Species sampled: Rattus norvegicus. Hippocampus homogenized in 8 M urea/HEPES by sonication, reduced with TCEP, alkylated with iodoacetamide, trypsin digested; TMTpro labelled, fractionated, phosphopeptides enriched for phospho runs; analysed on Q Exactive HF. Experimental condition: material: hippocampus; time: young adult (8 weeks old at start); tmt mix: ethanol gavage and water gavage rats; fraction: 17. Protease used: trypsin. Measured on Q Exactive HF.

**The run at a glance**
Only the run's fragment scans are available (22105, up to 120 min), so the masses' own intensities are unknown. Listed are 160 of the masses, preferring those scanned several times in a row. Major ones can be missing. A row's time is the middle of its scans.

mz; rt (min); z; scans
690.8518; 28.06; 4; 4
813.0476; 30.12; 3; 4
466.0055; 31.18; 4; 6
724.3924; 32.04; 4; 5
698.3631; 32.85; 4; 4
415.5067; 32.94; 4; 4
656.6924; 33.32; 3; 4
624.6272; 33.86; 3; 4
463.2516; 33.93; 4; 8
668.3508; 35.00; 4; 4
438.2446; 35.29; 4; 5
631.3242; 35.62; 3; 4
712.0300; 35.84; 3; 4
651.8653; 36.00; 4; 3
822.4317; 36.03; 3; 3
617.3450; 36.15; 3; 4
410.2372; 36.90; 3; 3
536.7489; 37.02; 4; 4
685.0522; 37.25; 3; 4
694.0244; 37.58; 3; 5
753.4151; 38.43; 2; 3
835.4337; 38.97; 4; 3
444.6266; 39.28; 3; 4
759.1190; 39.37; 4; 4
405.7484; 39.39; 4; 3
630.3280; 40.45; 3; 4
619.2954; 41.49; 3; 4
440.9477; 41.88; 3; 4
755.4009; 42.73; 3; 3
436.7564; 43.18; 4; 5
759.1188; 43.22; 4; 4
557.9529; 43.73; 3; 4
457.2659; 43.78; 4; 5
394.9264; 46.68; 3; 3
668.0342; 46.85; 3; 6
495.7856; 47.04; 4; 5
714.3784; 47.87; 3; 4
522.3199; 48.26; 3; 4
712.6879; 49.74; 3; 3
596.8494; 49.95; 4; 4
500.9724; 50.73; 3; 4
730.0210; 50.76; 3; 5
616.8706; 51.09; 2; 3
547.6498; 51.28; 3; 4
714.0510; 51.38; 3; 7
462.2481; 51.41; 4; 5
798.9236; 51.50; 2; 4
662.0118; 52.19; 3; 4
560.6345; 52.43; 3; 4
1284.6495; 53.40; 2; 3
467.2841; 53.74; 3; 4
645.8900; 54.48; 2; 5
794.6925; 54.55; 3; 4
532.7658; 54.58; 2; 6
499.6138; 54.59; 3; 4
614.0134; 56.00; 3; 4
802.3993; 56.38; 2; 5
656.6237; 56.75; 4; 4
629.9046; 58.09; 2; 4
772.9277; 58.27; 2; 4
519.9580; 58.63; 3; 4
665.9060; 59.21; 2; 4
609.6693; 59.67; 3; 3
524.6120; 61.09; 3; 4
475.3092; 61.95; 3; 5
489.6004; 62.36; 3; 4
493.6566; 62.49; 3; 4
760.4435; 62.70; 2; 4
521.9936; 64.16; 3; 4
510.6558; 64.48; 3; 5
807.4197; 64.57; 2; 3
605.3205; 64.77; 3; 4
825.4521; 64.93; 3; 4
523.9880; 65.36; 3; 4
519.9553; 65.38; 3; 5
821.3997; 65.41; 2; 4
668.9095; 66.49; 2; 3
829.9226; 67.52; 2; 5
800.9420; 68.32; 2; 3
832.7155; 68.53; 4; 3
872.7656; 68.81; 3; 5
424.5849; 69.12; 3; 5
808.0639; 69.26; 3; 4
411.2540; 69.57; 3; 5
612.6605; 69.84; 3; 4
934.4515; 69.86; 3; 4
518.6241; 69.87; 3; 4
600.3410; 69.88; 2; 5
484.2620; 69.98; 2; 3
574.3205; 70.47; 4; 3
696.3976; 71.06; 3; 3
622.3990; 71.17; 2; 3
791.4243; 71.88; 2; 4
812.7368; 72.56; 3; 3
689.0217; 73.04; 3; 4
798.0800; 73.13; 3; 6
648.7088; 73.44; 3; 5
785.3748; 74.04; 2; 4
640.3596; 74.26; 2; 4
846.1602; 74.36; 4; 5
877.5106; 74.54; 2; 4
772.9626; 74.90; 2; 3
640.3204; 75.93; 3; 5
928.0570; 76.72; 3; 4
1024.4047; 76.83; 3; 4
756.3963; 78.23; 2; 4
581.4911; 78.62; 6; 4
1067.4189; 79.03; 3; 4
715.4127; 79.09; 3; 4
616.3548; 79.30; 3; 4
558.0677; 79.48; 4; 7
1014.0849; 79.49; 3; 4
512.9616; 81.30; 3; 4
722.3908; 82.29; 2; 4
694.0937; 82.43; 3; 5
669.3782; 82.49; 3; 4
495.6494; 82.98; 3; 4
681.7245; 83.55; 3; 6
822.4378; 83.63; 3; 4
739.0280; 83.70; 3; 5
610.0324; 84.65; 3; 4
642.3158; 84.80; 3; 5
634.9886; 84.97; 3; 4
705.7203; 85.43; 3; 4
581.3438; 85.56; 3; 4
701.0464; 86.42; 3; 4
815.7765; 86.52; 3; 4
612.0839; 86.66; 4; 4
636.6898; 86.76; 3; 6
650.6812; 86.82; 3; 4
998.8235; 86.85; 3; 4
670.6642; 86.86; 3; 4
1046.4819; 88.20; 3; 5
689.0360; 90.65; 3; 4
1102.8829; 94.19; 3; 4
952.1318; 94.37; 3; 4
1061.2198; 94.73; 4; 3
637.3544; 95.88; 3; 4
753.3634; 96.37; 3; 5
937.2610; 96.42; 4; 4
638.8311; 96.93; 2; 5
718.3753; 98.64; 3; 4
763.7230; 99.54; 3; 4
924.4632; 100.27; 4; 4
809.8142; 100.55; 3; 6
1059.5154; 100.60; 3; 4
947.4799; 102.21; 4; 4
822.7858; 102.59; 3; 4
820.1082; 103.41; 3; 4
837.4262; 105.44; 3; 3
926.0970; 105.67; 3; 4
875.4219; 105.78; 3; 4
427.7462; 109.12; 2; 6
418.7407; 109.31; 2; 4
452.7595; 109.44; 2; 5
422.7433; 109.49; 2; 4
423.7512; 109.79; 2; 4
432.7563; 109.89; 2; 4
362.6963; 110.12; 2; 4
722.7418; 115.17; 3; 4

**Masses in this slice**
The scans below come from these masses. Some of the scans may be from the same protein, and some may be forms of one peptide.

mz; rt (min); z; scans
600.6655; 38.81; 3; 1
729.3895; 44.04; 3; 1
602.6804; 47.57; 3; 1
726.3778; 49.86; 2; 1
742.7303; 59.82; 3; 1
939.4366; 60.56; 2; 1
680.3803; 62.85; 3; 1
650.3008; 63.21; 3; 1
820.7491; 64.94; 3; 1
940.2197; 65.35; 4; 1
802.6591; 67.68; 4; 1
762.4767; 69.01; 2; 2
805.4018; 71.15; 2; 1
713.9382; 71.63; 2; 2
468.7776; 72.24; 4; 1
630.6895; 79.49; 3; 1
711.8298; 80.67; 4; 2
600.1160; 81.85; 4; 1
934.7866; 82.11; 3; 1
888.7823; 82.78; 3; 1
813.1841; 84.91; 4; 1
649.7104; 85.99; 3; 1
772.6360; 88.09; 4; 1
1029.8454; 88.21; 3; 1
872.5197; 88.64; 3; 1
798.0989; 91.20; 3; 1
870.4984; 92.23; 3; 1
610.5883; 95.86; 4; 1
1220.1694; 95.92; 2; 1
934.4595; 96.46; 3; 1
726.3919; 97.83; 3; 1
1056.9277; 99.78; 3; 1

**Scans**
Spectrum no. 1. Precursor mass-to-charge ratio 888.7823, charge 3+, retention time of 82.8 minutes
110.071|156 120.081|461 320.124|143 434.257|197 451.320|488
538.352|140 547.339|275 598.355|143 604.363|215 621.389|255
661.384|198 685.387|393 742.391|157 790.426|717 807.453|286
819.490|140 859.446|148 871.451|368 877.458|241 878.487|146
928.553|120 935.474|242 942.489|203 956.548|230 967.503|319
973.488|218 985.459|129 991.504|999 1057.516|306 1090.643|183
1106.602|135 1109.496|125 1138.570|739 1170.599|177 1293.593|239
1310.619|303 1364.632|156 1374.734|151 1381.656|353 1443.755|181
Candidate: (tmtpro)-ELGGESNFGDALLDAGESM(ox)K(tmtpro)
P(correct): 99%
From: Endophilin-A2 (Sh3gl1, O35964)
Peak labels:
| m/z | ion |
|---|---|
| 991.504 | b7 |
| 1138.570 | b8 |
| 790.426 | b5 |
| 451.320 | y1 |
| 120.081 | imm F |
| 685.387 | y3 |
| 871.451 | y5 |
| 1381.656 | b11 |
| 1057.516 | y7 |
| 1310.619 | b10 |
| 807.453 | y5-CH4SO |
| 547.339 | b2 |
| 621.389 | y3-CH4SO |
| 877.458 | b6 |
| 1293.593 | b10-NH3 |
| 973.488 | b7-H2O |
| 604.363 | b3 |
| 942.489 | y6 |
| 661.384 | b4 |
| 434.257 | b1 |
| 1170.599 | y8 |
| 1364.632 | b11-NH3 |
| 859.446 | b6-H2O |
| 878.487 | y6-CH4SO |
| 320.124 | internal FGD |
| 598.355 | y2 |
| 1106.602 | y8-CH4SO |

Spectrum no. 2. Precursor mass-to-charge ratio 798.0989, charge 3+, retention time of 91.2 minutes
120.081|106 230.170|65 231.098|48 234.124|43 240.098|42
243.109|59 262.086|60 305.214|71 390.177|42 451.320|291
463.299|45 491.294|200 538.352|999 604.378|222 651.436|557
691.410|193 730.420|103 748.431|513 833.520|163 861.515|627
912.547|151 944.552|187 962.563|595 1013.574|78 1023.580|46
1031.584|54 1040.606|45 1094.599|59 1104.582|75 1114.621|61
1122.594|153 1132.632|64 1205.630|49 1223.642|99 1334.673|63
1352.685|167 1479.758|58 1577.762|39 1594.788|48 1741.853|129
Candidate: (tmtpro)-WLSGLTC(cam)TEQNFISK(tmtpro)
P(correct): 99%
From: S-formylglutathione hydrolase (Esd, B0BNE5)
Peak labels:
| m/z | ion |
|---|---|
| 538.352 | y2 |
| 861.515 | b5 |
| 962.563 | b6 |
| 651.436 | y3 |
| 748.431 | b4 |
| 451.320 | y1 |
| 604.378 | b2 |
| 491.294 | b1 |
| 691.410 | b3 |
| 944.552 | b6-H2O |
| 1352.685 | b9 |
| 833.520 | a5 |
| 1122.594 | b7 |
| 912.547 | y5 |
| 1741.853 | b12 |
| 120.081 | imm F |
| 730.420 | b4-H2O |
| 1223.642 | b8 |
| 1104.582 | b7-H2O |
| 305.214 | whole tag |
| 1334.673 | b9-H2O |
| 262.086 | internal TC(cam) |
| 243.109 | internal QN |
| 1094.599 | a7 |
| 1205.630 | b8-H2O |
| 1594.788 | b11 |
| 231.098 | internal TE |
| 1023.580 | y6-NH3 |
| 1040.606 | y6 |
| 463.299 | a1 |
| 390.177 | internal QNF |
| 1577.762 | b11-NH3 |

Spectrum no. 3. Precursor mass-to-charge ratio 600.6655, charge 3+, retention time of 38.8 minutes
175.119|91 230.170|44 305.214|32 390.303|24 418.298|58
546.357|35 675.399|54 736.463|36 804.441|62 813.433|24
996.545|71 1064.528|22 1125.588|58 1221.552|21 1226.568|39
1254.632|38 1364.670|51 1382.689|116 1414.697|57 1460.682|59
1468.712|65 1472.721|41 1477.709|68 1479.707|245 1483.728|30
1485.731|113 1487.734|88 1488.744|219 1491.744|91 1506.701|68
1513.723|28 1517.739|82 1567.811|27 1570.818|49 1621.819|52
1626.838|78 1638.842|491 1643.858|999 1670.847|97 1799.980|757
Candidate: (tmtpro)-IQEEMEK(tmtpro)ER
P(correct): 99%
From: Unconventional myosin-VI (Myo6, A0A8I6ACM8)
Peak labels:
| m/z | ion |
|---|---|
| 1799.980 | prec |
| 1382.689 | y8 |
| 175.119 | y1 |
| 996.545 | y5 |
| 804.441 | b4 |
| 418.298 | b1 |
| 1125.588 | y6 |
| 675.399 | b3 |
| 1364.670 | y8-H2O |
| 1254.632 | y7 |
| 736.463 | y3 |
| 546.357 | b2 |
| 305.214 | whole tag |
| 390.303 | a1 |
| 813.433 | b8²⁺ |
| 1064.528 | b6 |

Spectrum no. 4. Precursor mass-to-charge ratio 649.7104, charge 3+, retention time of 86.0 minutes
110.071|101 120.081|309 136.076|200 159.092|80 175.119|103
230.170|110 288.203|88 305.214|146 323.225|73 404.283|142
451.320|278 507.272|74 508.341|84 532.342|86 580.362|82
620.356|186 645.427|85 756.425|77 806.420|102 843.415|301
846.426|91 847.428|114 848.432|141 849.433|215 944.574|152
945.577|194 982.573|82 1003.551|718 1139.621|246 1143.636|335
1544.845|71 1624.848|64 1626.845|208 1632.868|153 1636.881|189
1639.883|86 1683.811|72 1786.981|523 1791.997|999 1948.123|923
Candidate: no confident match

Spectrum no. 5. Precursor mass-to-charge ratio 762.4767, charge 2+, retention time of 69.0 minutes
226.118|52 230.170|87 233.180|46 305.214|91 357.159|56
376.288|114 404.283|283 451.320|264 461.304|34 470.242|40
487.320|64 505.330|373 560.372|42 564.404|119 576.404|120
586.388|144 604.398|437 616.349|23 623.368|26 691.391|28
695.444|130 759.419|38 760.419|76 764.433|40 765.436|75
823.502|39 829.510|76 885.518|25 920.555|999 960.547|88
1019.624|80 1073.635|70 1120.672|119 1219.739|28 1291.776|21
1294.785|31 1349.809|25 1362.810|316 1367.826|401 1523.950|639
Candidate: (tmtpro)-VTVPQMIK(tmtpro)
P(correct): 99%
From: Ras-specific guanine nucleotide-releasing factor 1 (Rasgrf1, P28818)
Peak labels:
| m/z | ion |
|---|---|
| 920.555 | y5 |
| 1523.950 | prec |
| 604.398 | b3 |
| 505.330 | b2 |
| 404.283 | b1 |
| 451.320 | y1 |
| 586.388 | b3-H2O |
| 695.444 | y3 |
| 576.404 | a3 |
| 1120.672 | y7 |
| 564.404 | y2 |
| 376.288 | a1 |
| 305.214 | whole tag |
| 960.547 | b6 |
| 1019.624 | y6 |
| 829.510 | b5 |
| 1073.635 | b7 |
| 487.320 | b2-H2O |
| 357.159 | internal PQM |
| 226.118 | internal PQ |
| 470.242 | internal PQMI |
| 823.502 | y4 |

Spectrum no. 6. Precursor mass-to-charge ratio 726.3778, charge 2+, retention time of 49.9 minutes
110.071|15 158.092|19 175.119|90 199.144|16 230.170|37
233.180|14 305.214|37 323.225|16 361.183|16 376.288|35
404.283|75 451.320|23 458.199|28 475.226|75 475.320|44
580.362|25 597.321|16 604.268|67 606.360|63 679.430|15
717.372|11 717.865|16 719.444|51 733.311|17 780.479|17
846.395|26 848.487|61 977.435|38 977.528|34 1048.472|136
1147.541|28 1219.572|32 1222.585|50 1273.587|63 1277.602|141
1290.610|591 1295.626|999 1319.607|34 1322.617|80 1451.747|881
Candidate: (tmtpro)-VAMLEENGER
P(correct): 99%
From: NudC domain containing 3 (Nudcd3, A0A8I6A4I4)
Peak labels:
| m/z | ion |
|---|---|
| 1451.747 | prec |
| 1048.472 | y9 |
| 175.119 | y1 |
| 475.226 | y4 |
| 404.283 | b1 |
| 604.268 | y5 |
| 606.360 | b3 |
| 848.487 | b5 |
| 719.444 | b4 |
| 475.320 | b2 |
| 977.435 | y8 |
| 305.214 | whole tag |
| 376.288 | a1 |
| 977.528 | b6 |
| 458.199 | y4-NH3 |
| 846.395 | y7 |
| 158.092 | y1-NH3 |
| 733.311 | y6 |
| 717.865 | prec-NH3²⁺ |
| 361.183 | y3 |
| 717.372 | prec-H2O²⁺ |

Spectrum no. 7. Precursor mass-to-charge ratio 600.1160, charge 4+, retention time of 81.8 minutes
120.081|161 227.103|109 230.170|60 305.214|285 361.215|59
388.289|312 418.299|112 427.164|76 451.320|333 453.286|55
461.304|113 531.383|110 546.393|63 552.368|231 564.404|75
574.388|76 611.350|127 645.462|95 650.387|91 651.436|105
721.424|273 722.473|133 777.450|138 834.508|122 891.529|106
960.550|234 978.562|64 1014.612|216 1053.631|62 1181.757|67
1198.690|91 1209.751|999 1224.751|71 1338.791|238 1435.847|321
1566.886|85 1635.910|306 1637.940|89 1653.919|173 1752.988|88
Candidate: not identified

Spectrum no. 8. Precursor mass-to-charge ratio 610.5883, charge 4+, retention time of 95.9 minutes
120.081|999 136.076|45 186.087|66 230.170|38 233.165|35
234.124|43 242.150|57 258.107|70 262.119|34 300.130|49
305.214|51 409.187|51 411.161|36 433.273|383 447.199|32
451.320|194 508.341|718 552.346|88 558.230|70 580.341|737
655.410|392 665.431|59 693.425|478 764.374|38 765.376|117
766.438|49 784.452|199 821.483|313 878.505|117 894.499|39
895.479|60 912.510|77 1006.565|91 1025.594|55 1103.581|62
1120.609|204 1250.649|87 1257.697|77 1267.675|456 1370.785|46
Candidate: (tmtpro)-QFLQGQNFFLQEFGK(tmtpro)
P(correct): 99%
From: Alpha-mannosidase 2C1 (Man2c1, P21139)
Peak labels:
| m/z | ion |
|---|---|
| 120.081 | imm F |
| 580.341 | b2 |
| 508.341 | y2 |
| 693.425 | b3 |
| 1267.675 | b8 |
| 655.410 | y3 |
| 433.273 | b1 |
| 821.483 | b4 |
| 1120.609 | b7 |
| 784.452 | y4 |
| 451.320 | y1 |
| 878.505 | b5 |
| 1006.565 | b6 |
| 552.346 | a2 |
| 1250.649 | b8-NH3 |
| 912.510 | y5 |
| 258.107 | internal QE |
| 186.087 | internal QG |
| 1103.581 | b7-NH3 |
| 895.479 | y5-NH3 |
| 665.431 | a3 |
| 242.150 | internal LQ |
| 1025.594 | y6 |
| 409.187 | internal NFF |
| 305.214 | whole tag |
| 766.438 | y4-H2O |
| 300.130 | internal GQN |
| 234.124 | internal NF-CO |
| 894.499 | y5-H2O |
| 262.119 | internal NF |
| 447.199 | internal GQNF |

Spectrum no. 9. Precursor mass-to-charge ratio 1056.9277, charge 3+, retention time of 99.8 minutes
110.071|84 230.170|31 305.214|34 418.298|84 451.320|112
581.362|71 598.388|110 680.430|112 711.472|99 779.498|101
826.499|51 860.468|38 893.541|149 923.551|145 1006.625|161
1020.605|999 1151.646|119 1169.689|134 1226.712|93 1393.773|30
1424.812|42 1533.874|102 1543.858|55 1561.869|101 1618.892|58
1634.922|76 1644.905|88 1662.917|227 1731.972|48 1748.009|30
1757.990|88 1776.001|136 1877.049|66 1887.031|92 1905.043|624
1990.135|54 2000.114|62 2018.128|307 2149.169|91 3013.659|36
Candidate: (tmtpro)-LYVVNLYGPTHTLELMPPDIFK(tmtpro)
P(correct): 99%
From: Inactive dipeptidyl peptidase 10 (Dpp10, Q6Q629)
Peak labels:
| m/z | ion |
|---|---|
| 1020.605 | y6 |
| 1905.043 | b14 |
| 2018.128 | b15 |
| 1662.917 | b12 |
| 1006.625 | b6 |
| 893.541 | b5 |
| 923.551 | y5 |
| 1776.001 | b13 |
| 1169.689 | b7 |
| 1151.646 | y7 |
| 680.430 | b3 |
| 451.320 | y1 |
| 598.388 | y2 |
| 1533.874 | a11 |
| 1561.869 | b11 |
| 779.498 | b4 |
| 711.472 | y3 |
| 1226.712 | b8 |
| 1887.031 | b14-H2O |
| 2149.169 | b16 |
| 1644.905 | b12-H2O |
| 1757.990 | b13-H2O |
| 110.071 | imm H |
| 418.298 | b1 |
| 1634.922 | a12 |
| 581.362 | b2 |
| 1877.049 | a14 |
| 1543.858 | b11-H2O |
| 1990.135 | a15 |
| 826.499 | y4 |
| 1424.812 | b10 |
| 305.214 | whole tag |
| 1748.009 | a13 |
| 1393.773 | y9 |

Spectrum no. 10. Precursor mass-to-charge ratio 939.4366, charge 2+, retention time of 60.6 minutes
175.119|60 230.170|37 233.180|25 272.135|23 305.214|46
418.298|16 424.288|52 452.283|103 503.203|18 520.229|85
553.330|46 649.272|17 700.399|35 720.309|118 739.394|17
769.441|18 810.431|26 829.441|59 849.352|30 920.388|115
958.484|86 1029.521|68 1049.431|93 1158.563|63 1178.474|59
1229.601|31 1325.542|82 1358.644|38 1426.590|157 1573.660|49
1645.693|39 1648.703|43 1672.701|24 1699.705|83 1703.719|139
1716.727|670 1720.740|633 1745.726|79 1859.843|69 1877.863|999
Candidate: (tmtpro)-FTFEEAEAEC(cam)ANR
P(correct): 99%
From: Versican core protein (Fragments) (Vcan, Q9ERB4)
Peak labels:
| m/z | ion |
|---|---|
| 1877.863 | prec |
| 1426.590 | y12 |
| 720.309 | y6 |
| 920.388 | y8 |
| 452.283 | b1 |
| 1049.431 | y9 |
| 958.484 | b5 |
| 520.229 | y4 |
| 1325.542 | y11 |
| 1029.521 | b6 |
| 1158.563 | b7 |
| 175.119 | y1 |
| 829.441 | b4 |
| 1178.474 | y10 |
| 424.288 | a1 |
| 553.330 | b2 |
| 305.214 | whole tag |
| 1358.644 | b9 |
| 700.399 | b3 |
| 1229.601 | b8 |
| 849.352 | y7 |
| 272.135 | y2-NH3 |
| 503.203 | y4-NH3 |
| 649.272 | y5 |

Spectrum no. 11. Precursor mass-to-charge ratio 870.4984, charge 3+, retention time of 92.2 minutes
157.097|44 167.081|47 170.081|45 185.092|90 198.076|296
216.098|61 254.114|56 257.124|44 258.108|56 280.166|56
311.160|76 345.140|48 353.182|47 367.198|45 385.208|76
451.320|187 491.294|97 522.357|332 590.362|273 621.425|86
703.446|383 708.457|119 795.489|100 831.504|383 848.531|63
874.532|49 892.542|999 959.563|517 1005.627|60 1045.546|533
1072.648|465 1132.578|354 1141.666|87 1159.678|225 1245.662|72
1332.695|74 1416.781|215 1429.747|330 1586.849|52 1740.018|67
Candidate: (tmtpro)-WVLQQLSQETSLPSSVAK(tmtpro)
P(correct): 99%
From: Protein prenyltransferase alpha subunit repeat containing 1 (Ptar1, D3ZWG9)
Peak labels:
| m/z | ion |
|---|---|
| 892.542 | y6 |
| 959.563 | b5 |
| 1072.648 | b6 |
| 703.446 | b3 |
| 831.504 | b4 |
| 522.357 | y2 |
| 590.362 | b2 |
| 1159.678 | b7 |
| 1416.781 | b9 |
| 451.320 | y1 |
| 708.457 | y4 |
| 795.489 | y5 |
| 491.294 | b1 |
| 185.092 | internal PS |
| 1141.666 | b7-H2O |
| 621.425 | y3 |
| 385.208 | internal SLPS |
| 216.098 | internal SQ |
| 1005.627 | y7 |
| 258.108 | internal QE |
| 1586.849 | b11-H2O |
| 874.532 | y6-H2O |
| 345.140 | internal SQE |
| 167.081 | internal PS-H2O |
| 257.124 | internal QQ |
| 157.097 | internal PS-CO |

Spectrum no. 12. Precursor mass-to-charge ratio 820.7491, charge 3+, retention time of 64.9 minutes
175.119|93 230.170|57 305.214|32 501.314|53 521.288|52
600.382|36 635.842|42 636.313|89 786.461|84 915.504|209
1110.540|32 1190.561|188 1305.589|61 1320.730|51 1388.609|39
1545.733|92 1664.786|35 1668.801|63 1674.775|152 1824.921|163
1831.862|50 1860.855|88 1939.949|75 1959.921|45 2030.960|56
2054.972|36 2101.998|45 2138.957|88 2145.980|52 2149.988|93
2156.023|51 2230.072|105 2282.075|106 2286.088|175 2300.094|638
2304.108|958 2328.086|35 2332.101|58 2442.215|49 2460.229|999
Candidate: (tmtpro)-TDDSK(tmtpro)DC(cam)DEWVAAIAR
P(correct): 99%
From: Ras-specific guanine nucleotide-releasing factor 1 (Rasgrf1, P28818)
Peak labels:
| m/z | ion |
|---|---|
| 2460.229 | prec |
| 915.504 | y8 |
| 1190.561 | y10 |
| 1824.921 | y13 |
| 1674.775 | b9 |
| 175.119 | y1 |
| 1545.733 | b8 |
| 636.313 | b3 |
| 1860.855 | b10 |
| 786.461 | y7 |
| 1939.949 | y14 |
| 1305.589 | y11 |
| 2030.960 | b12 |
| 501.314 | y5 |
| 521.288 | b2 |
| 1959.921 | b11 |
| 2101.998 | b13 |
| 635.842 | b6²⁺ |
| 2054.972 | y15 |
| 600.382 | y6 |
| 305.214 | whole tag |

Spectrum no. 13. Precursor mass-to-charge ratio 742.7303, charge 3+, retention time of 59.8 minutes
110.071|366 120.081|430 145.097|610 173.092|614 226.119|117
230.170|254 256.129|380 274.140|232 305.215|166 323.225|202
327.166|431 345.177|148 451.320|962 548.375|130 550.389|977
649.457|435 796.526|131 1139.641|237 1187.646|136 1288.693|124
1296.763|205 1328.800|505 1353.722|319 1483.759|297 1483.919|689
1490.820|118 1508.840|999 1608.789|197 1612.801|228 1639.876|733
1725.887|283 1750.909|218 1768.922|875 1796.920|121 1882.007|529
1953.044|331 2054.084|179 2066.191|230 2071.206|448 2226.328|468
Candidate: TATALEMPDRENTFVVK(tmtpro)
P(correct): 99%
From: SH2B adapter protein 1 (Sh2b1, Q62985)
Peak labels:
| m/z | ion |
|---|---|
| 1508.840 | y10 |
| 550.389 | y2 |
| 451.320 | y1 |
| 1768.922 | y12 |
| 1639.876 | y11 |
| 173.092 | b2 |
| 145.097 | a2 |
| 1882.007 | y13 |
| 649.457 | y3 |
| 327.166 | b4-H2O |
| 120.081 | imm F |
| 256.129 | b3-H2O |
| 1953.044 | y14 |
| 274.140 | b3 |
| 1750.909 | y12-H2O |
| 1296.763 | y8 |
| 2054.084 | y15 |
| 305.215 | whole tag |
| 345.177 | b4 |
| 796.526 | y4 |
| 1490.820 | y10-H2O |

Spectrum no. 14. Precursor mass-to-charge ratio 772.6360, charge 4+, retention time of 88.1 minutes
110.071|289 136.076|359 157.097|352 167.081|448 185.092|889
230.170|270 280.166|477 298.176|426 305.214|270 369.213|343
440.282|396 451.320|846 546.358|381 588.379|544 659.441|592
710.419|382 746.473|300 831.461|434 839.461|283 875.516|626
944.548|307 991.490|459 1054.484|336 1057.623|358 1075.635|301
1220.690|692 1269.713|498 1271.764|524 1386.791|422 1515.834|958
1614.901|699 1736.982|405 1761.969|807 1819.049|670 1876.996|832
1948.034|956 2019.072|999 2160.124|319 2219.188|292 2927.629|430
Candidate: (tmtpro)-GIEEEEILPGFILC(cam)EPNNLC(cam)HSGR
P(correct): 60%
From: G1 to S phase transition 2 (Gspt2, A0A096MJE3), if the peptide is right
Peak labels:
| m/z | ion |
|---|---|
| 991.490 | b6 |
| 1054.484 | y9 |
| 110.071 | imm H |
| 305.214 | whole tag |

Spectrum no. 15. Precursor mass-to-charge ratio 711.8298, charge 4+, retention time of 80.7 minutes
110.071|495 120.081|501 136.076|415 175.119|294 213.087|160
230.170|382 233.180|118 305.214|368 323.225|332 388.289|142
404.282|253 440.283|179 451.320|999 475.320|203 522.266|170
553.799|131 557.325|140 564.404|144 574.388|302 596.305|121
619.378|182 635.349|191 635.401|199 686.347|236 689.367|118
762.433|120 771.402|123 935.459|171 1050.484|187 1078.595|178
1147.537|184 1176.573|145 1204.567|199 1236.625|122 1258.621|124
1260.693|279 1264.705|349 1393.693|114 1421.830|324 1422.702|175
Candidate: no reliable match

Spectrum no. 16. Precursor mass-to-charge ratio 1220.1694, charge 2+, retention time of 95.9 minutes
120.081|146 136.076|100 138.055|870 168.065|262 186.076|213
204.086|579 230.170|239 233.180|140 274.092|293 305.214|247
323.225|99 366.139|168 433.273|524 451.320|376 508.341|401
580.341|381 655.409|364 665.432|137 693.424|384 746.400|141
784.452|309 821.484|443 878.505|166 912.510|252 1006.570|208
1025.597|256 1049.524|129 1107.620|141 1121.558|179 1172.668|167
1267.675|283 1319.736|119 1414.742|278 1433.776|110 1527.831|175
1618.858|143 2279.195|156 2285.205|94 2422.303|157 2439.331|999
Same neutral mass as scan 8, in a different charge state and at about the same time. The peaks in common include that scan's b6, b8, y1, y2, y3, y4, y5 and y6.
Candidate: (tmtpro)-QFLQGQNFFLQEFGK(tmtpro)
P(correct): 99%
From: Alpha-mannosidase 2C1 (Man2c1, P21139)
Peak labels:
| m/z | ion |
|---|---|
| 2439.331 | prec |
| 433.273 | b1 |
| 821.484 | b4 |
| 508.341 | y2 |
| 693.424 | b3 |
| 580.341 | b2 |
| 451.320 | y1 |
| 655.409 | y3 |
| 784.452 | y4 |
| 1267.675 | b8 |
| 1414.742 | b9 |
| 1025.597 | y6 |
| 912.510 | y5 |
| 305.214 | whole tag |
| 1006.570 | b6 |
| 1527.831 | b10 |
| 1172.668 | y7 |
| 878.505 | b5 |
| 120.081 | imm F |
| 1618.858 | y11 |
| 665.432 | a3 |
| 1319.736 | y8 |
| 1433.776 | y9 |

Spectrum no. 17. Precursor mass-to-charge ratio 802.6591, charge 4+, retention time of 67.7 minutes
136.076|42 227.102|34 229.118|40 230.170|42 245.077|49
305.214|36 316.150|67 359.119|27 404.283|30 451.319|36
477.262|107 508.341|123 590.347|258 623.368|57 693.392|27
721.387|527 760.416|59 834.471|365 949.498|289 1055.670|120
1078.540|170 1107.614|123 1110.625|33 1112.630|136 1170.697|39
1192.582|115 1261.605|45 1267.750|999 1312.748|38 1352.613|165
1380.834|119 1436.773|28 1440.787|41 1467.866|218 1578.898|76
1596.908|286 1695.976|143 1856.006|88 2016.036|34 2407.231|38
Candidate: (tmtpro)-GDIMLDENC(cam)C(cam)VESLPDK(tmtpro)DGK(tmtpro)
P(correct): 99%
From: Switch-associated protein 70 (Swap70, A6I811)
Peak labels:
| m/z | ion |
|---|---|
| 1267.750 | y6 |
| 721.387 | b4 |
| 834.471 | b5 |
| 949.498 | b6 |
| 1596.908 | y9 |
| 590.347 | b3 |
| 1467.866 | y8 |
| 1078.540 | b7 |
| 1352.613 | b9 |
| 1695.976 | y10 |
| 508.341 | y2 |
| 1055.670 | y4 |
| 1380.834 | y7 |
| 1192.582 | b8 |
| 477.262 | b2 |
| 1856.006 | y11 |
| 1578.898 | y9-H2O |
| 316.150 | internal VES |
| 760.416 | internal PDK(tmtpro)D |
| 623.368 | y3 |
| 245.077 | internal DE |
| 229.118 | internal DI |
| 1170.697 | y5 |
| 451.319 | y1 |
| 305.214 | whole tag |
| 2016.036 | y12 |
| 693.392 | a4 |
| 359.119 | internal DEN |

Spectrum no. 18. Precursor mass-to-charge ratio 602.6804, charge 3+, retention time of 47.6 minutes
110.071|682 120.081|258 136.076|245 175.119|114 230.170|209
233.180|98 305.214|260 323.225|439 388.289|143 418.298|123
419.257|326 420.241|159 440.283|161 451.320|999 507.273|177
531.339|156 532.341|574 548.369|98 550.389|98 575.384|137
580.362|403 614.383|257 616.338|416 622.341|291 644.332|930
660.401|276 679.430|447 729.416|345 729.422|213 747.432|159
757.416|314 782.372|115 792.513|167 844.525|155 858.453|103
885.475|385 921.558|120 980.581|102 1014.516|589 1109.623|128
Candidate: (tmtpro)-DSHIQEIVEK(tmtpro)
P(correct): 99%
From: Nicotinamide-nucleotide adenylyltransferase (Nmnat3, F7F588)
Peak labels:
| m/z | ion |
|---|---|
| 451.320 | y1 |
| 644.332 | b3 |
| 110.071 | imm H |
| 1014.516 | b6 |
| 679.430 | y3 |
| 616.338 | a3 |
| 580.362 | y2 |
| 885.475 | b5 |
| 757.416 | b4 |
| 305.214 | whole tag |
| 729.422 | a4 |
| 507.273 | b2 |
| 792.513 | y4 |
| 420.241 | b1 |
| 921.558 | y5 |

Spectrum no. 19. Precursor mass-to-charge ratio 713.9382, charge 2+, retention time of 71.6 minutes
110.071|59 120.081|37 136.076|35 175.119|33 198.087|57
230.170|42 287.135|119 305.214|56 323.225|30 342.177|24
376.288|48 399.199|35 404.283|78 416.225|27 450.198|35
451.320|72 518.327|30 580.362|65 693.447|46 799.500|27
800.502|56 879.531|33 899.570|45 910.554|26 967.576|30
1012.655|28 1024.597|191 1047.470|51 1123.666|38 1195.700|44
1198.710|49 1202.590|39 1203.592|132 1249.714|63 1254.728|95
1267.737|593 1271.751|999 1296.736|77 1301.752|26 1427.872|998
Candidate: (tmtpro)-VGGPLAVLGPSR
P(correct): 90%
From: SH2B adapter protein 1 (Sh2b1, Q62985)
Peak labels:
| m/z | ion |
|---|---|
| 404.283 | b1 |
| 305.214 | whole tag |
| 376.288 | a1 |
| 399.199 | y4-NH3 |
| 175.119 | y1 |
| 518.327 | b3 |
| 416.225 | y4 |
| 799.500 | b6 |
| 342.177 | y3-NH3 |

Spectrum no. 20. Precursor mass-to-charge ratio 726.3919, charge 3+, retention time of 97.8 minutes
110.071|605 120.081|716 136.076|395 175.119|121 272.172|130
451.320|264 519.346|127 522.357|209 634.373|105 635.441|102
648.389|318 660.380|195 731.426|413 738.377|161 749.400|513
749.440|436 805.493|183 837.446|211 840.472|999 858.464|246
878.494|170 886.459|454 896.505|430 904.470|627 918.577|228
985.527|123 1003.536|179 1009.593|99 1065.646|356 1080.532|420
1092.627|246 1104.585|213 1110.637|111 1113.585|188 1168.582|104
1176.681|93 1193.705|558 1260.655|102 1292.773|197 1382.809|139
Candidate: (tmtpro)-TLETFLTYPM(ox)FQIPR
P(correct): 99%
From: Ras-specific guanine nucleotide-releasing factor 1 (Rasgrf1, P28818)
Peak labels:
| m/z | ion |
|---|---|
| 840.472 | y7-CH4SO |
| 120.081 | imm F |
| 904.470 | y7 |
| 886.459 | y14²⁺ |
| 749.440 | b4 |
| 896.505 | b5 |
| 731.426 | b4-H2O |
| 136.076 | imm Y |
| 648.389 | b3 |
| 1092.627 | b7-H2O |
| 1104.585 | y9-CH4SO |
| 660.380 | y5 |
| 1003.536 | y8-CH4SO |
| 878.494 | b5-H2O |
| 272.172 | y2 |
| 519.346 | b2 |
| 175.119 | y1 |
| 1110.637 | b7 |
| 1168.582 | y9 |
| 1009.593 | b6 |

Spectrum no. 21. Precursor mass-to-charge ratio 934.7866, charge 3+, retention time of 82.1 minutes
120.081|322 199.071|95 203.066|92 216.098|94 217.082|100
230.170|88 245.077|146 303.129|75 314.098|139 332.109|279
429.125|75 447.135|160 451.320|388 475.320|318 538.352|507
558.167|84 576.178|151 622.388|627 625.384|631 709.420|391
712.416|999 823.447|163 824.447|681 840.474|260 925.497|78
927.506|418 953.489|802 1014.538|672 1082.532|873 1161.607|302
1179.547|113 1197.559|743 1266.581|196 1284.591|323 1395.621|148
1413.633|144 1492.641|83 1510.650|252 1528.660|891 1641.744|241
Candidate: (tmtpro)-GLFSDEEDSEDLFSSQSSSK(tmtpro)
P(correct): 99%
From: WASH complex subunit 2 (Washc2, Q80X08)
Peak labels:
| m/z | ion |
|---|---|
| 712.416 | y4 |
| 1528.660 | b11 |
| 1082.532 | b7 |
| 953.489 | b6 |
| 1197.559 | b8 |
| 824.447 | b5 |
| 1014.538 | y7 |
| 625.384 | y3 |
| 622.388 | b3 |
| 538.352 | y2 |
| 927.506 | y6 |
| 709.420 | b4 |
| 451.320 | y1 |
| 1284.591 | b9 |
| 120.081 | imm F |
| 475.320 | b2 |
| 1161.607 | y8 |
| 332.109 | internal SDE |
| 840.474 | y5 |
| 1510.650 | b11-H2O |
| 1641.744 | b12 |
| 1266.581 | b9-H2O |
| 823.447 | y5-NH3 |
| 447.135 | internal DSED |
| 1395.621 | b10-H2O |
| 245.077 | internal DE |
| 1413.633 | b10 |
| 314.098 | internal SDE-H2O |
| 1179.547 | b8-H2O |
| 217.082 | internal SE |
| 199.071 | internal SE-H2O |
| 216.098 | internal SQ |
| 203.066 | internal SD |
| 925.497 | a6 |
| 303.129 | internal SSQ |

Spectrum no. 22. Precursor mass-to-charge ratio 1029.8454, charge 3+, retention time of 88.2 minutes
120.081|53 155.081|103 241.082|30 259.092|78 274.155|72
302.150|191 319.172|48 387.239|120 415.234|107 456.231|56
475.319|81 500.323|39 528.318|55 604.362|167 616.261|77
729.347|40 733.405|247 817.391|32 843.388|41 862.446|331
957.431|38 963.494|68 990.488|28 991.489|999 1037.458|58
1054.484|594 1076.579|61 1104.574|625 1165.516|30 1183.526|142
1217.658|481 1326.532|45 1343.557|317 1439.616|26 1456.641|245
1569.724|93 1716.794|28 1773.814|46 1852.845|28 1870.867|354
Candidate: (tmtpro)-GIEEEEILPGFILC(cam)EPNNLC(cam)HSGR
P(correct): 99%
From: G1 to S phase transition 2 (Gspt2, A0A096MJE3)
Peak labels:
| m/z | ion |
|---|---|
| 991.489 | b6 |
| 1104.574 | b7 |
| 1054.484 | y9 |
| 1217.658 | b8 |
| 1870.867 | y16 |
| 862.446 | b5 |
| 1343.557 | y11 |
| 733.405 | b4 |
| 1456.641 | y12 |
| 302.150 | internal PGF |
| 604.362 | b3 |
| 1183.526 | y10 |
| 415.234 | internal LPGF |
| 155.081 | internal PG |
| 1569.724 | y13 |
| 475.319 | b2 |
| 259.092 | internal EE |
| 616.261 | y5 |
| 963.494 | a6 |
| 1076.579 | a7 |
| 1037.458 | y9-NH3 |
| 456.231 | y4 |
| 528.318 | internal PGFIL |
| 120.081 | imm F |
| 319.172 | y3 |
| 1773.814 | y15 |
| 1326.532 | y11-NH3 |
| 843.388 | y7 |
| 729.347 | y6 |
| 957.431 | y8 |
| 1165.516 | y10-H2O |
| 241.082 | internal EE-H2O |
| 1716.794 | y14 |
| 1852.845 | y16-H2O |
| 1439.616 | y12-NH3 |

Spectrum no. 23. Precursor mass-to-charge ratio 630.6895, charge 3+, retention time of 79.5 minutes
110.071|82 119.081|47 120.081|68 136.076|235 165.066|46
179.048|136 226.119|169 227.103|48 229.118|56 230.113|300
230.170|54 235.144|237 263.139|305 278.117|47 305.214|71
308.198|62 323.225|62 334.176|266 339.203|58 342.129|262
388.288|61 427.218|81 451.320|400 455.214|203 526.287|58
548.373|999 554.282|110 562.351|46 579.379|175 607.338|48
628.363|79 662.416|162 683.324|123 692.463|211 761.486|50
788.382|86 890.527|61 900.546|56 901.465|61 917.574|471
Candidate: unidentified

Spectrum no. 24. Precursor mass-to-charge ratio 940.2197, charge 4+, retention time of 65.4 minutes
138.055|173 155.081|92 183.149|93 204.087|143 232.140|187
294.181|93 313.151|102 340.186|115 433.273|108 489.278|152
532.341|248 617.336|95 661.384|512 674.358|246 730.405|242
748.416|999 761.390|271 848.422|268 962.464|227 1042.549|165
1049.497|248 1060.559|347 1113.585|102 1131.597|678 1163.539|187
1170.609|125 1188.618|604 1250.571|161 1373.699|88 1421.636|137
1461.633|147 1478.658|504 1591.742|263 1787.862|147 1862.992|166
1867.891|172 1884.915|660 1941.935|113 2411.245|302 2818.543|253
Candidate: (tmtpro)-GAVESPSQAGPLETTSGPPVLGGNSNSNSSGGAGTVGR
P(correct): 99%
From: SH2B adapter protein 1 (Sh2b1, Q62985)
Peak labels:
| m/z | ion |
|---|---|
| 748.416 | b5 |
| 1131.597 | b9 |
| 1884.915 | y21 |
| 1188.618 | b10 |
| 661.384 | b4 |
| 1478.658 | y17 |
| 1060.559 | b8 |
| 761.390 | y9 |
| 848.422 | y10 |
| 1591.742 | y18 |
| 1049.497 | y12 |
| 532.341 | b3 |
| 674.358 | y8 |
| 730.405 | b5-H2O |
| 962.464 | y11 |
| 232.140 | y2 |
| 1163.539 | y13 |
| 1867.891 | y21-NH3 |
| 1042.549 | b8-H2O |
| 1250.571 | y14 |
| 489.278 | y5 |
| 1461.633 | y17-NH3 |
| 1787.862 | y20 |
| 1421.636 | y16 |
| 1170.609 | b10-H2O |
| 340.186 | internal PLE |
| 1941.935 | y22 |
| 433.273 | b2 |
| 1113.585 | b9-H2O |
| 313.151 | internal PSQ |
| 617.336 | y7 |
| 294.181 | internal PPV |
| 155.081 | internal GP |

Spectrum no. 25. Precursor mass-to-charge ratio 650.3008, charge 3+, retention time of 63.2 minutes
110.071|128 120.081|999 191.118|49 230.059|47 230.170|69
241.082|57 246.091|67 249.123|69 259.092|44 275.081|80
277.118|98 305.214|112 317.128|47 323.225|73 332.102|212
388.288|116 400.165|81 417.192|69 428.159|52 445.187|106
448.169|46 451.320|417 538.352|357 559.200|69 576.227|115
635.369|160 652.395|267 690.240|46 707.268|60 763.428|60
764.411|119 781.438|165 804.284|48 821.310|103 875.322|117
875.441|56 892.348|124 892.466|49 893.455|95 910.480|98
Candidate: C(cam)NGLMMNAFEENSK(tmtpro)
P(correct): 99%
From: Ras-specific guanine nucleotide-releasing factor 1 (Rasgrf1, P28818)
Peak labels:
| m/z | ion |
|---|---|
| 120.081 | imm F |
| 451.320 | y1 |
| 538.352 | y2 |
| 652.395 | y3 |
| 332.102 | b3 |
| 781.438 | y4 |
| 635.369 | y3-NH3 |
| 892.348 | b8 |
| 764.411 | y4-NH3 |
| 875.322 | b8-NH3 |
| 576.227 | b5 |
| 305.214 | whole tag |
| 445.187 | b4 |
| 821.310 | b7 |
| 277.118 | internal FE |
| 910.480 | y5 |
| 893.455 | y5-NH3 |
| 275.081 | b2 |
| 417.192 | a4 |
| 559.200 | b5-NH3 |
| 249.123 | internal FE-CO |
| 246.091 | internal MN |
| 707.268 | b6 |
| 763.428 | y4-H2O |
| 241.082 | internal EE-H2O |
| 428.159 | b4-NH3 |
| 892.466 | y5-H2O |
| 804.284 | b7-NH3 |
| 317.128 | internal MNA |
| 690.240 | b6-NH3 |
| 448.169 | internal MMNA |
| 259.092 | internal EE |

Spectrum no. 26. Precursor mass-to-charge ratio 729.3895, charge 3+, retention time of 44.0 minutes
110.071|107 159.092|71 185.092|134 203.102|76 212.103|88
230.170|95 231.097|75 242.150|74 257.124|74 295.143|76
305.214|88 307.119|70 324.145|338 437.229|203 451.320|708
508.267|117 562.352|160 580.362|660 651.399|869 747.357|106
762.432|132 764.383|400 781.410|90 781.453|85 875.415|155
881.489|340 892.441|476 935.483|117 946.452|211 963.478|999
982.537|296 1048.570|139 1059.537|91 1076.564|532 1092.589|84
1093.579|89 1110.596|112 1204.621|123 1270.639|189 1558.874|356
Candidate: WHLAQQQAIQTTEAEK(tmtpro)
P(correct): 99%
From: Switch-associated protein 70 (Swap70, A6I811)
Peak labels:
| m/z | ion |
|---|---|
| 963.478 | b8 |
| 651.399 | y3 |
| 451.320 | y1 |
| 580.362 | y2 |
| 1076.564 | b9 |
| 892.441 | b7 |
| 764.383 | b6 |
| 881.489 | y5 |
| 324.145 | b2 |
| 982.537 | y6 |
| 946.452 | b8-NH3 |
| 437.229 | b3 |
| 562.352 | y2-H2O |
| 875.415 | b7-NH3 |
| 1048.570 | a9 |
| 185.092 | internal TT-H2O |
| 762.432 | y4-H2O |
| 1204.621 | b10 |
| 935.483 | a8 |
| 508.267 | b4 |
| 1110.596 | y7 |
| 110.071 | imm H |
| 747.357 | b6-NH3 |
| 1059.537 | b9-NH3 |
| 1093.579 | prec²⁺ |
| 305.214 | whole tag |
| 1092.589 | y7-H2O |
| 203.102 | internal TT |
| 231.097 | internal TE |
| 242.150 | internal IQ |
| 257.124 | internal QQ |
| 159.092 | imm W |

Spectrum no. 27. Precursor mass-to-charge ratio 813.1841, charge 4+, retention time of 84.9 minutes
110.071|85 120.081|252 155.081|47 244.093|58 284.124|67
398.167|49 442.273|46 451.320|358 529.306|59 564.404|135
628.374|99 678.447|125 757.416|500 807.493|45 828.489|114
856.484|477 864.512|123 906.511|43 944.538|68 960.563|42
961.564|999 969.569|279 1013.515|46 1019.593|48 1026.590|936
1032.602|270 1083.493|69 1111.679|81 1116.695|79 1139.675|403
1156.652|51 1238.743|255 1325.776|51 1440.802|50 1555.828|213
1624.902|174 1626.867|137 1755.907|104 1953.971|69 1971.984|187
Candidate: (tmtpro)-HSVEVLGIVSDDAETDFVAPGENLK(tmtpro)
P(correct): 99%
From: G1 to S phase transition 2 (Gspt2, A0A096MJE3)
Peak labels:
| m/z | ion |
|---|---|
| 961.564 | y6 |
| 1026.590 | b7 |
| 757.416 | b4 |
| 856.484 | b5 |
| 1139.675 | b8 |
| 451.320 | y1 |
| 969.569 | b6 |
| 1032.602 | y7 |
| 1238.743 | b9 |
| 120.081 | imm F |
| 1555.828 | b12 |
| 1971.984 | b16 |
| 1626.867 | b13 |
| 564.404 | y2 |
| 678.447 | y3 |
| 864.512 | y5 |
| 828.489 | a5 |
| 1755.907 | b14 |
| 628.374 | b3 |
| 110.071 | imm H |
| 1111.679 | a8 |
| 1953.971 | b16-H2O |
| 944.538 | y6-NH3 |
| 284.124 | internal PGE |
| 529.306 | b2 |
| 244.093 | internal EN |
| 1325.776 | b10 |
| 1440.802 | b11 |
| 398.167 | internal PGEN |
| 155.081 | internal PG |
| 442.273 | b1 |
| 807.493 | y4 |

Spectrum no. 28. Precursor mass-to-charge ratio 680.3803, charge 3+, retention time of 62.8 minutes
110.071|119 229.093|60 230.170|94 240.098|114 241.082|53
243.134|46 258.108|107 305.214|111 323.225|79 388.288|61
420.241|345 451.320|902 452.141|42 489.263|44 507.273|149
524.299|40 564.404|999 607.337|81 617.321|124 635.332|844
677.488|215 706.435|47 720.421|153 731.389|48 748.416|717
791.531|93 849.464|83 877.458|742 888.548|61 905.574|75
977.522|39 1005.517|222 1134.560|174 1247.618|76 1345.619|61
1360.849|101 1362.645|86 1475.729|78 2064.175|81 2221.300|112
Candidate: (tmtpro)-N(deam)SQLEQENNLLK(tmtpro)
P(correct): 99%
From: TSC22 domain family protein 1 (Tsc22d1, P62501)
Peak labels:
| m/z | ion |
|---|---|
| 564.404 | y2 |
| 451.320 | y1 |
| 635.332 | b3 |
| 877.458 | b5 |
| 748.416 | b4 |
| 420.241 | b1 |
| 1005.517 | b6 |
| 677.488 | y3 |
| 1134.560 | b7 |
| 720.421 | a4 |
| 507.273 | b2 |
| 617.321 | b3-H2O |
| 240.098 | internal EQ-H2O |
| 305.214 | whole tag |
| 258.108 | internal EQ |
| 791.531 | y4 |
| 1362.645 | b9 |
| 849.464 | a5 |
| 607.337 | a3 |
| 1475.729 | b10 |
| 905.574 | y5 |
| 1345.619 | b9-NH3 |
| 888.548 | y5-NH3 |
| 229.093 | internal NN |
| 731.389 | b4-NH3 |
| 243.134 | internal LE |
| 489.263 | b2-H2O |
| 977.522 | a6 |

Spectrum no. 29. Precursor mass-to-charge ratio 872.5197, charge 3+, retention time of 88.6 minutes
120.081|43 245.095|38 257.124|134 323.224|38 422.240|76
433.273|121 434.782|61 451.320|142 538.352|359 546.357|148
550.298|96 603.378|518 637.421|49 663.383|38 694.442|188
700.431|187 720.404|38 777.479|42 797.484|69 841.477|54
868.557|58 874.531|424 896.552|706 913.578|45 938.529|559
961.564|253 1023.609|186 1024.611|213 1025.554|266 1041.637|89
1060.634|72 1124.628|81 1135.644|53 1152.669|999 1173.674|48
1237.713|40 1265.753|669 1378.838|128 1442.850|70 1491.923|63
Candidate: (tmtpro)-QLGPPVQQIILVSPM(ox)GVSK(tmtpro)
P(correct): 99%
From: General vesicular transport factor p115 (Uso1, P41542)
Peak labels:
| m/z | ion |
|---|---|
| 1152.669 | b8 |
| 896.552 | b6 |
| 1265.753 | b9 |
| 938.529 | y6 |
| 603.378 | b3 |
| 874.531 | y6-CH4SO |
| 538.352 | y2 |
| 1025.554 | y7 |
| 961.564 | y7-CH4SO |
| 1024.611 | b7 |
| 694.442 | y4 |
| 700.431 | b4 |
| 546.357 | b2 |
| 451.320 | y1 |
| 257.124 | internal QQ |
| 1378.838 | b10 |
| 433.273 | b1 |
| 550.298 | internal PPVQQ |
| 1124.628 | y8 |
| 422.240 | internal PPVQ |
| 1060.634 | y8-CH4SO |
| 797.484 | b5 |
| 1491.923 | b11 |
| 868.557 | a6 |
| 841.477 | y5 |
| 1135.644 | b8-NH3 |
| 637.421 | y3 |
| 777.479 | y5-CH4SO |
| 1237.713 | y9 |
| 663.383 | internal PPVQQI |
| 245.095 | internal PM(ox) |

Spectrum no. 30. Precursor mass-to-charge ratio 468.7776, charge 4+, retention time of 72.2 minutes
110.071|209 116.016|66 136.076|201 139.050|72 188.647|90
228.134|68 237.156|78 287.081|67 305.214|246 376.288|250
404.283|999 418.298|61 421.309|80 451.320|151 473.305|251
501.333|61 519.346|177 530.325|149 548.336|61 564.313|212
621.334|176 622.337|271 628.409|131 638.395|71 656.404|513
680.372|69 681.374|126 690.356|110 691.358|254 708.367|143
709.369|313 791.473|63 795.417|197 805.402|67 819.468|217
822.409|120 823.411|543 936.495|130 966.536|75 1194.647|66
Candidate: (tmtpro)-ITHYFIDLNK(tmtpro)
P(correct): 99%
From: Phytanoyl-CoA hydroxylase-interacting protein-like (Phyhipl, Q6AYN4)
Peak labels:
| m/z | ion |
|---|---|
| 656.404 | b3 |
| 305.214 | whole tag |
| 819.468 | b4 |
| 110.071 | imm H |
| 136.076 | imm Y |
| 519.346 | b2 |
| 451.320 | y1 |
| 628.409 | a3 |
| 966.536 | b5 |
| 638.395 | b3-H2O |
| 1194.647 | b7 |
| 791.473 | a4 |
| 548.336 | y2-NH3 |
| 501.333 | b2-H2O |
| 418.298 | b1 |

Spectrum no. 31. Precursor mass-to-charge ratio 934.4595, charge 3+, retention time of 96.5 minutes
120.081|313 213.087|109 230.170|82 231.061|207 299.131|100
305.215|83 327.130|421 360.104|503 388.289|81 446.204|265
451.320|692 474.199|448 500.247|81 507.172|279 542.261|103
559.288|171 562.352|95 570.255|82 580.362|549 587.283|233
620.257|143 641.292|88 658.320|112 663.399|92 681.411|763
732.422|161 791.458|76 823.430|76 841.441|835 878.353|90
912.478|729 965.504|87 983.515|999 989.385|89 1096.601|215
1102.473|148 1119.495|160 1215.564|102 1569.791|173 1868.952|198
Candidate: DDEFLSNGQLLPDNFIAAC(cam)TEK(tmtpro)
P(correct): 99%
From: S-formylglutathione hydrolase (Esd, B0BNE5)
Peak labels:
| m/z | ion |
|---|---|
| 983.515 | y6 |
| 841.441 | y4 |
| 681.411 | y3 |
| 912.478 | y5 |
| 451.320 | y1 |
| 580.362 | y2 |
| 360.104 | b3 |
| 474.199 | internal PDNF |
| 327.130 | internal PDN |
| 120.081 | imm F |
| 507.172 | b4 |
| 587.283 | internal PDNFI |
| 1096.601 | y7 |
| 231.061 | b2 |
| 1569.791 | y11 |
| 1119.495 | b10 |
| 1102.473 | b10-NH3 |
| 620.257 | b5 |
| 658.320 | internal PDNFIA |
| 213.087 | internal PD |
| 1215.564 | b11-NH3 |
| 562.352 | y2-H2O |
| 663.399 | y3-H2O |
| 878.353 | b8 |
| 989.385 | b9-NH3 |
| 965.504 | y6-H2O |
| 305.215 | whole tag |
| 823.430 | y4-H2O |

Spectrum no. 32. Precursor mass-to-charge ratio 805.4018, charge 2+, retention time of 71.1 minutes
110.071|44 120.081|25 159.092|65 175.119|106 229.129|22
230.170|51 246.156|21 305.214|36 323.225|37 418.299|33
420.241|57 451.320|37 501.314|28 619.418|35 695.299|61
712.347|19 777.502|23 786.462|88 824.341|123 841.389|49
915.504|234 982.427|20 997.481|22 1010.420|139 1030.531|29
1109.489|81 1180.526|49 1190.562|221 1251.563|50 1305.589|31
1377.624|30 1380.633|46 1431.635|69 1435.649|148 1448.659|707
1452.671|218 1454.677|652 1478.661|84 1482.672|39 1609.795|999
Against scan 12, the neutral mass is about 850.44 Da lighter. The peaks in common include scan 12's y1, y5, y7, y8 and y10. Moved by the same mass: scan 12's b8 to 695.299 (b3 here), b9 to 824.341 (b4 here), b10 to 1010.420 (b5 here), b11 to 1109.489 (b6 here), b12 to 1180.526 (b7 here).
Candidate: (tmtpro)-DC(cam)DEWVAAIAR
P(correct): 99%
From: Ras-specific guanine nucleotide-releasing factor 1 (Rasgrf1, P28818)
Peak labels:
| m/z | ion |
|---|---|
| 1609.795 | prec |
| 915.504 | y8 |
| 1190.562 | y10 |
| 1010.420 | b5 |
| 824.341 | b4 |
| 175.119 | y1 |
| 786.462 | y7 |
| 1109.489 | b6 |
| 159.092 | imm W |
| 695.299 | b3 |
| 420.241 | b1 |
| 1251.563 | b8 |
| 1180.526 | b7 |
| 305.214 | whole tag |
| 1030.531 | y9 |
| 501.314 | y5 |
| 229.129 | y2-NH3 |
| 246.156 | y2 |
| 982.427 | a5 |

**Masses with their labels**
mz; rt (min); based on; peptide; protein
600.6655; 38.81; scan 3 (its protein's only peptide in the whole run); (tmtpro)-IQEEMEK(tmtpro)ER; Myo6 (rests on one peptide)
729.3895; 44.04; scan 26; WHLAQQQAIQTTEAEK(tmtpro); Swap70
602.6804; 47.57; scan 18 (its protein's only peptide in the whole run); (tmtpro)-DSHIQEIVEK(tmtpro); Nmnat3 (rests on one peptide)
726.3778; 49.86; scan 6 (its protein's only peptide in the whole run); (tmtpro)-VAMLEENGER; Nudcd3 (rests on one peptide)
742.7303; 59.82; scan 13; TATALEMPDRENTFVVK(tmtpro); Sh2b1
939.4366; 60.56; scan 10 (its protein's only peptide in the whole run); (tmtpro)-FTFEEAEAEC(cam)ANR; Vcan (rests on one peptide)
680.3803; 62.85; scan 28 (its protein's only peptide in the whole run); (tmtpro)-N(deam)SQLEQENNLLK(tmtpro); Tsc22d1 (rests on one peptide)
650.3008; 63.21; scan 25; C(cam)NGLMMNAFEENSK(tmtpro); Rasgrf1
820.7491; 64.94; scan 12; (tmtpro)-TDDSK(tmtpro)DC(cam)DEWVAAIAR; Rasgrf1
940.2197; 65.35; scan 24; (tmtpro)-GAVESPSQAGPLETTSGPPVLGGNSNSNSSGGAGTVGR; Sh2b1
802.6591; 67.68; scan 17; (tmtpro)-GDIMLDENC(cam)C(cam)VESLPDK(tmtpro)DGK(tmtpro); Swap70
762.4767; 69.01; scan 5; (tmtpro)-VTVPQMIK(tmtpro); Rasgrf1
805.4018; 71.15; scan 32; (tmtpro)-DC(cam)DEWVAAIAR; Rasgrf1
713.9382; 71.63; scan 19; (tmtpro)-VGGPLAVLGPSR; Sh2b1
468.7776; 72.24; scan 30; (tmtpro)-ITHYFIDLNK(tmtpro); Phyhipl
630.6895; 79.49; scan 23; unknown; -
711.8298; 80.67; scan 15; unknown; -
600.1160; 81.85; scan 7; unknown; -
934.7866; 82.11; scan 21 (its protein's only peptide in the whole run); (tmtpro)-GLFSDEEDSEDLFSSQSSSK(tmtpro); Washc2 (rests on one peptide)
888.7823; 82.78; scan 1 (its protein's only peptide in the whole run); (tmtpro)-ELGGESNFGDALLDAGESM(ox)K(tmtpro); Sh3gl1 (rests on one peptide)
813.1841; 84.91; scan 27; (tmtpro)-HSVEVLGIVSDDAETDFVAPGENLK(tmtpro); Gspt2
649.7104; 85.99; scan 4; unknown; -
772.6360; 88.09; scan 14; (tmtpro)-GIEEEEILPGFILC(cam)EPNNLC(cam)HSGR (uncertain); Gspt2, if the peptide is right
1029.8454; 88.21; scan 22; (tmtpro)-GIEEEEILPGFILC(cam)EPNNLC(cam)HSGR; Gspt2
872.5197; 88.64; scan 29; (tmtpro)-QLGPPVQQIILVSPM(ox)GVSK(tmtpro); Uso1
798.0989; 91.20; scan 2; (tmtpro)-WLSGLTC(cam)TEQNFISK(tmtpro); Esd
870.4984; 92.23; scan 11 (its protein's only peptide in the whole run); (tmtpro)-WVLQQLSQETSLPSSVAK(tmtpro); Ptar1 (rests on one peptide)
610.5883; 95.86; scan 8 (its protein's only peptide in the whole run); (tmtpro)-QFLQGQNFFLQEFGK(tmtpro); Man2c1 (rests on one peptide)
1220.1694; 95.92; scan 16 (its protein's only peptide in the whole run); (tmtpro)-QFLQGQNFFLQEFGK(tmtpro); Man2c1 (rests on one peptide)
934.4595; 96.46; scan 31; DDEFLSNGQLLPDNFIAAC(cam)TEK(tmtpro); Esd
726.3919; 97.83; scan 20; (tmtpro)-TLETFLTYPM(ox)FQIPR; Rasgrf1
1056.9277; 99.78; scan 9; (tmtpro)-LYVVNLYGPTHTLELMPPDIFK(tmtpro); Dpp10

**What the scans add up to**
- Scans 2 and 31: 2 peptides of S-formylglutathione hydrolase (Esd, B0BNE5). These scans cover residues 50-64 and 225-246 of its 282 residues.
- Scans 5, 12, 20, 25 and 32: 5 peptides of Ras-specific guanine nucleotide-releasing factor 1 (Rasgrf1, P28818). These scans cover residues 111-126, 373-387 and 586-607 of its 1244 residues.
- Scans 13, 19 and 24: 3 peptides of SH2B adapter protein 1 (Sh2b1, Q62985). These scans cover residues 114-125, 174-211 and 331-347 of its 756 residues.
- Scans 17 and 26: 2 peptides of Switch-associated protein 70 (Swap70, A6I811). These scans cover residues 252-271 and 467-482 of its 585 residues.
- Scans 22 and 27: 2 peptides of G1 to S phase transition 2 (Gspt2, A0A096MJE3). These scans cover residues 472-496 and 501-524 of its 632 residues. Scan 14 may belong here too.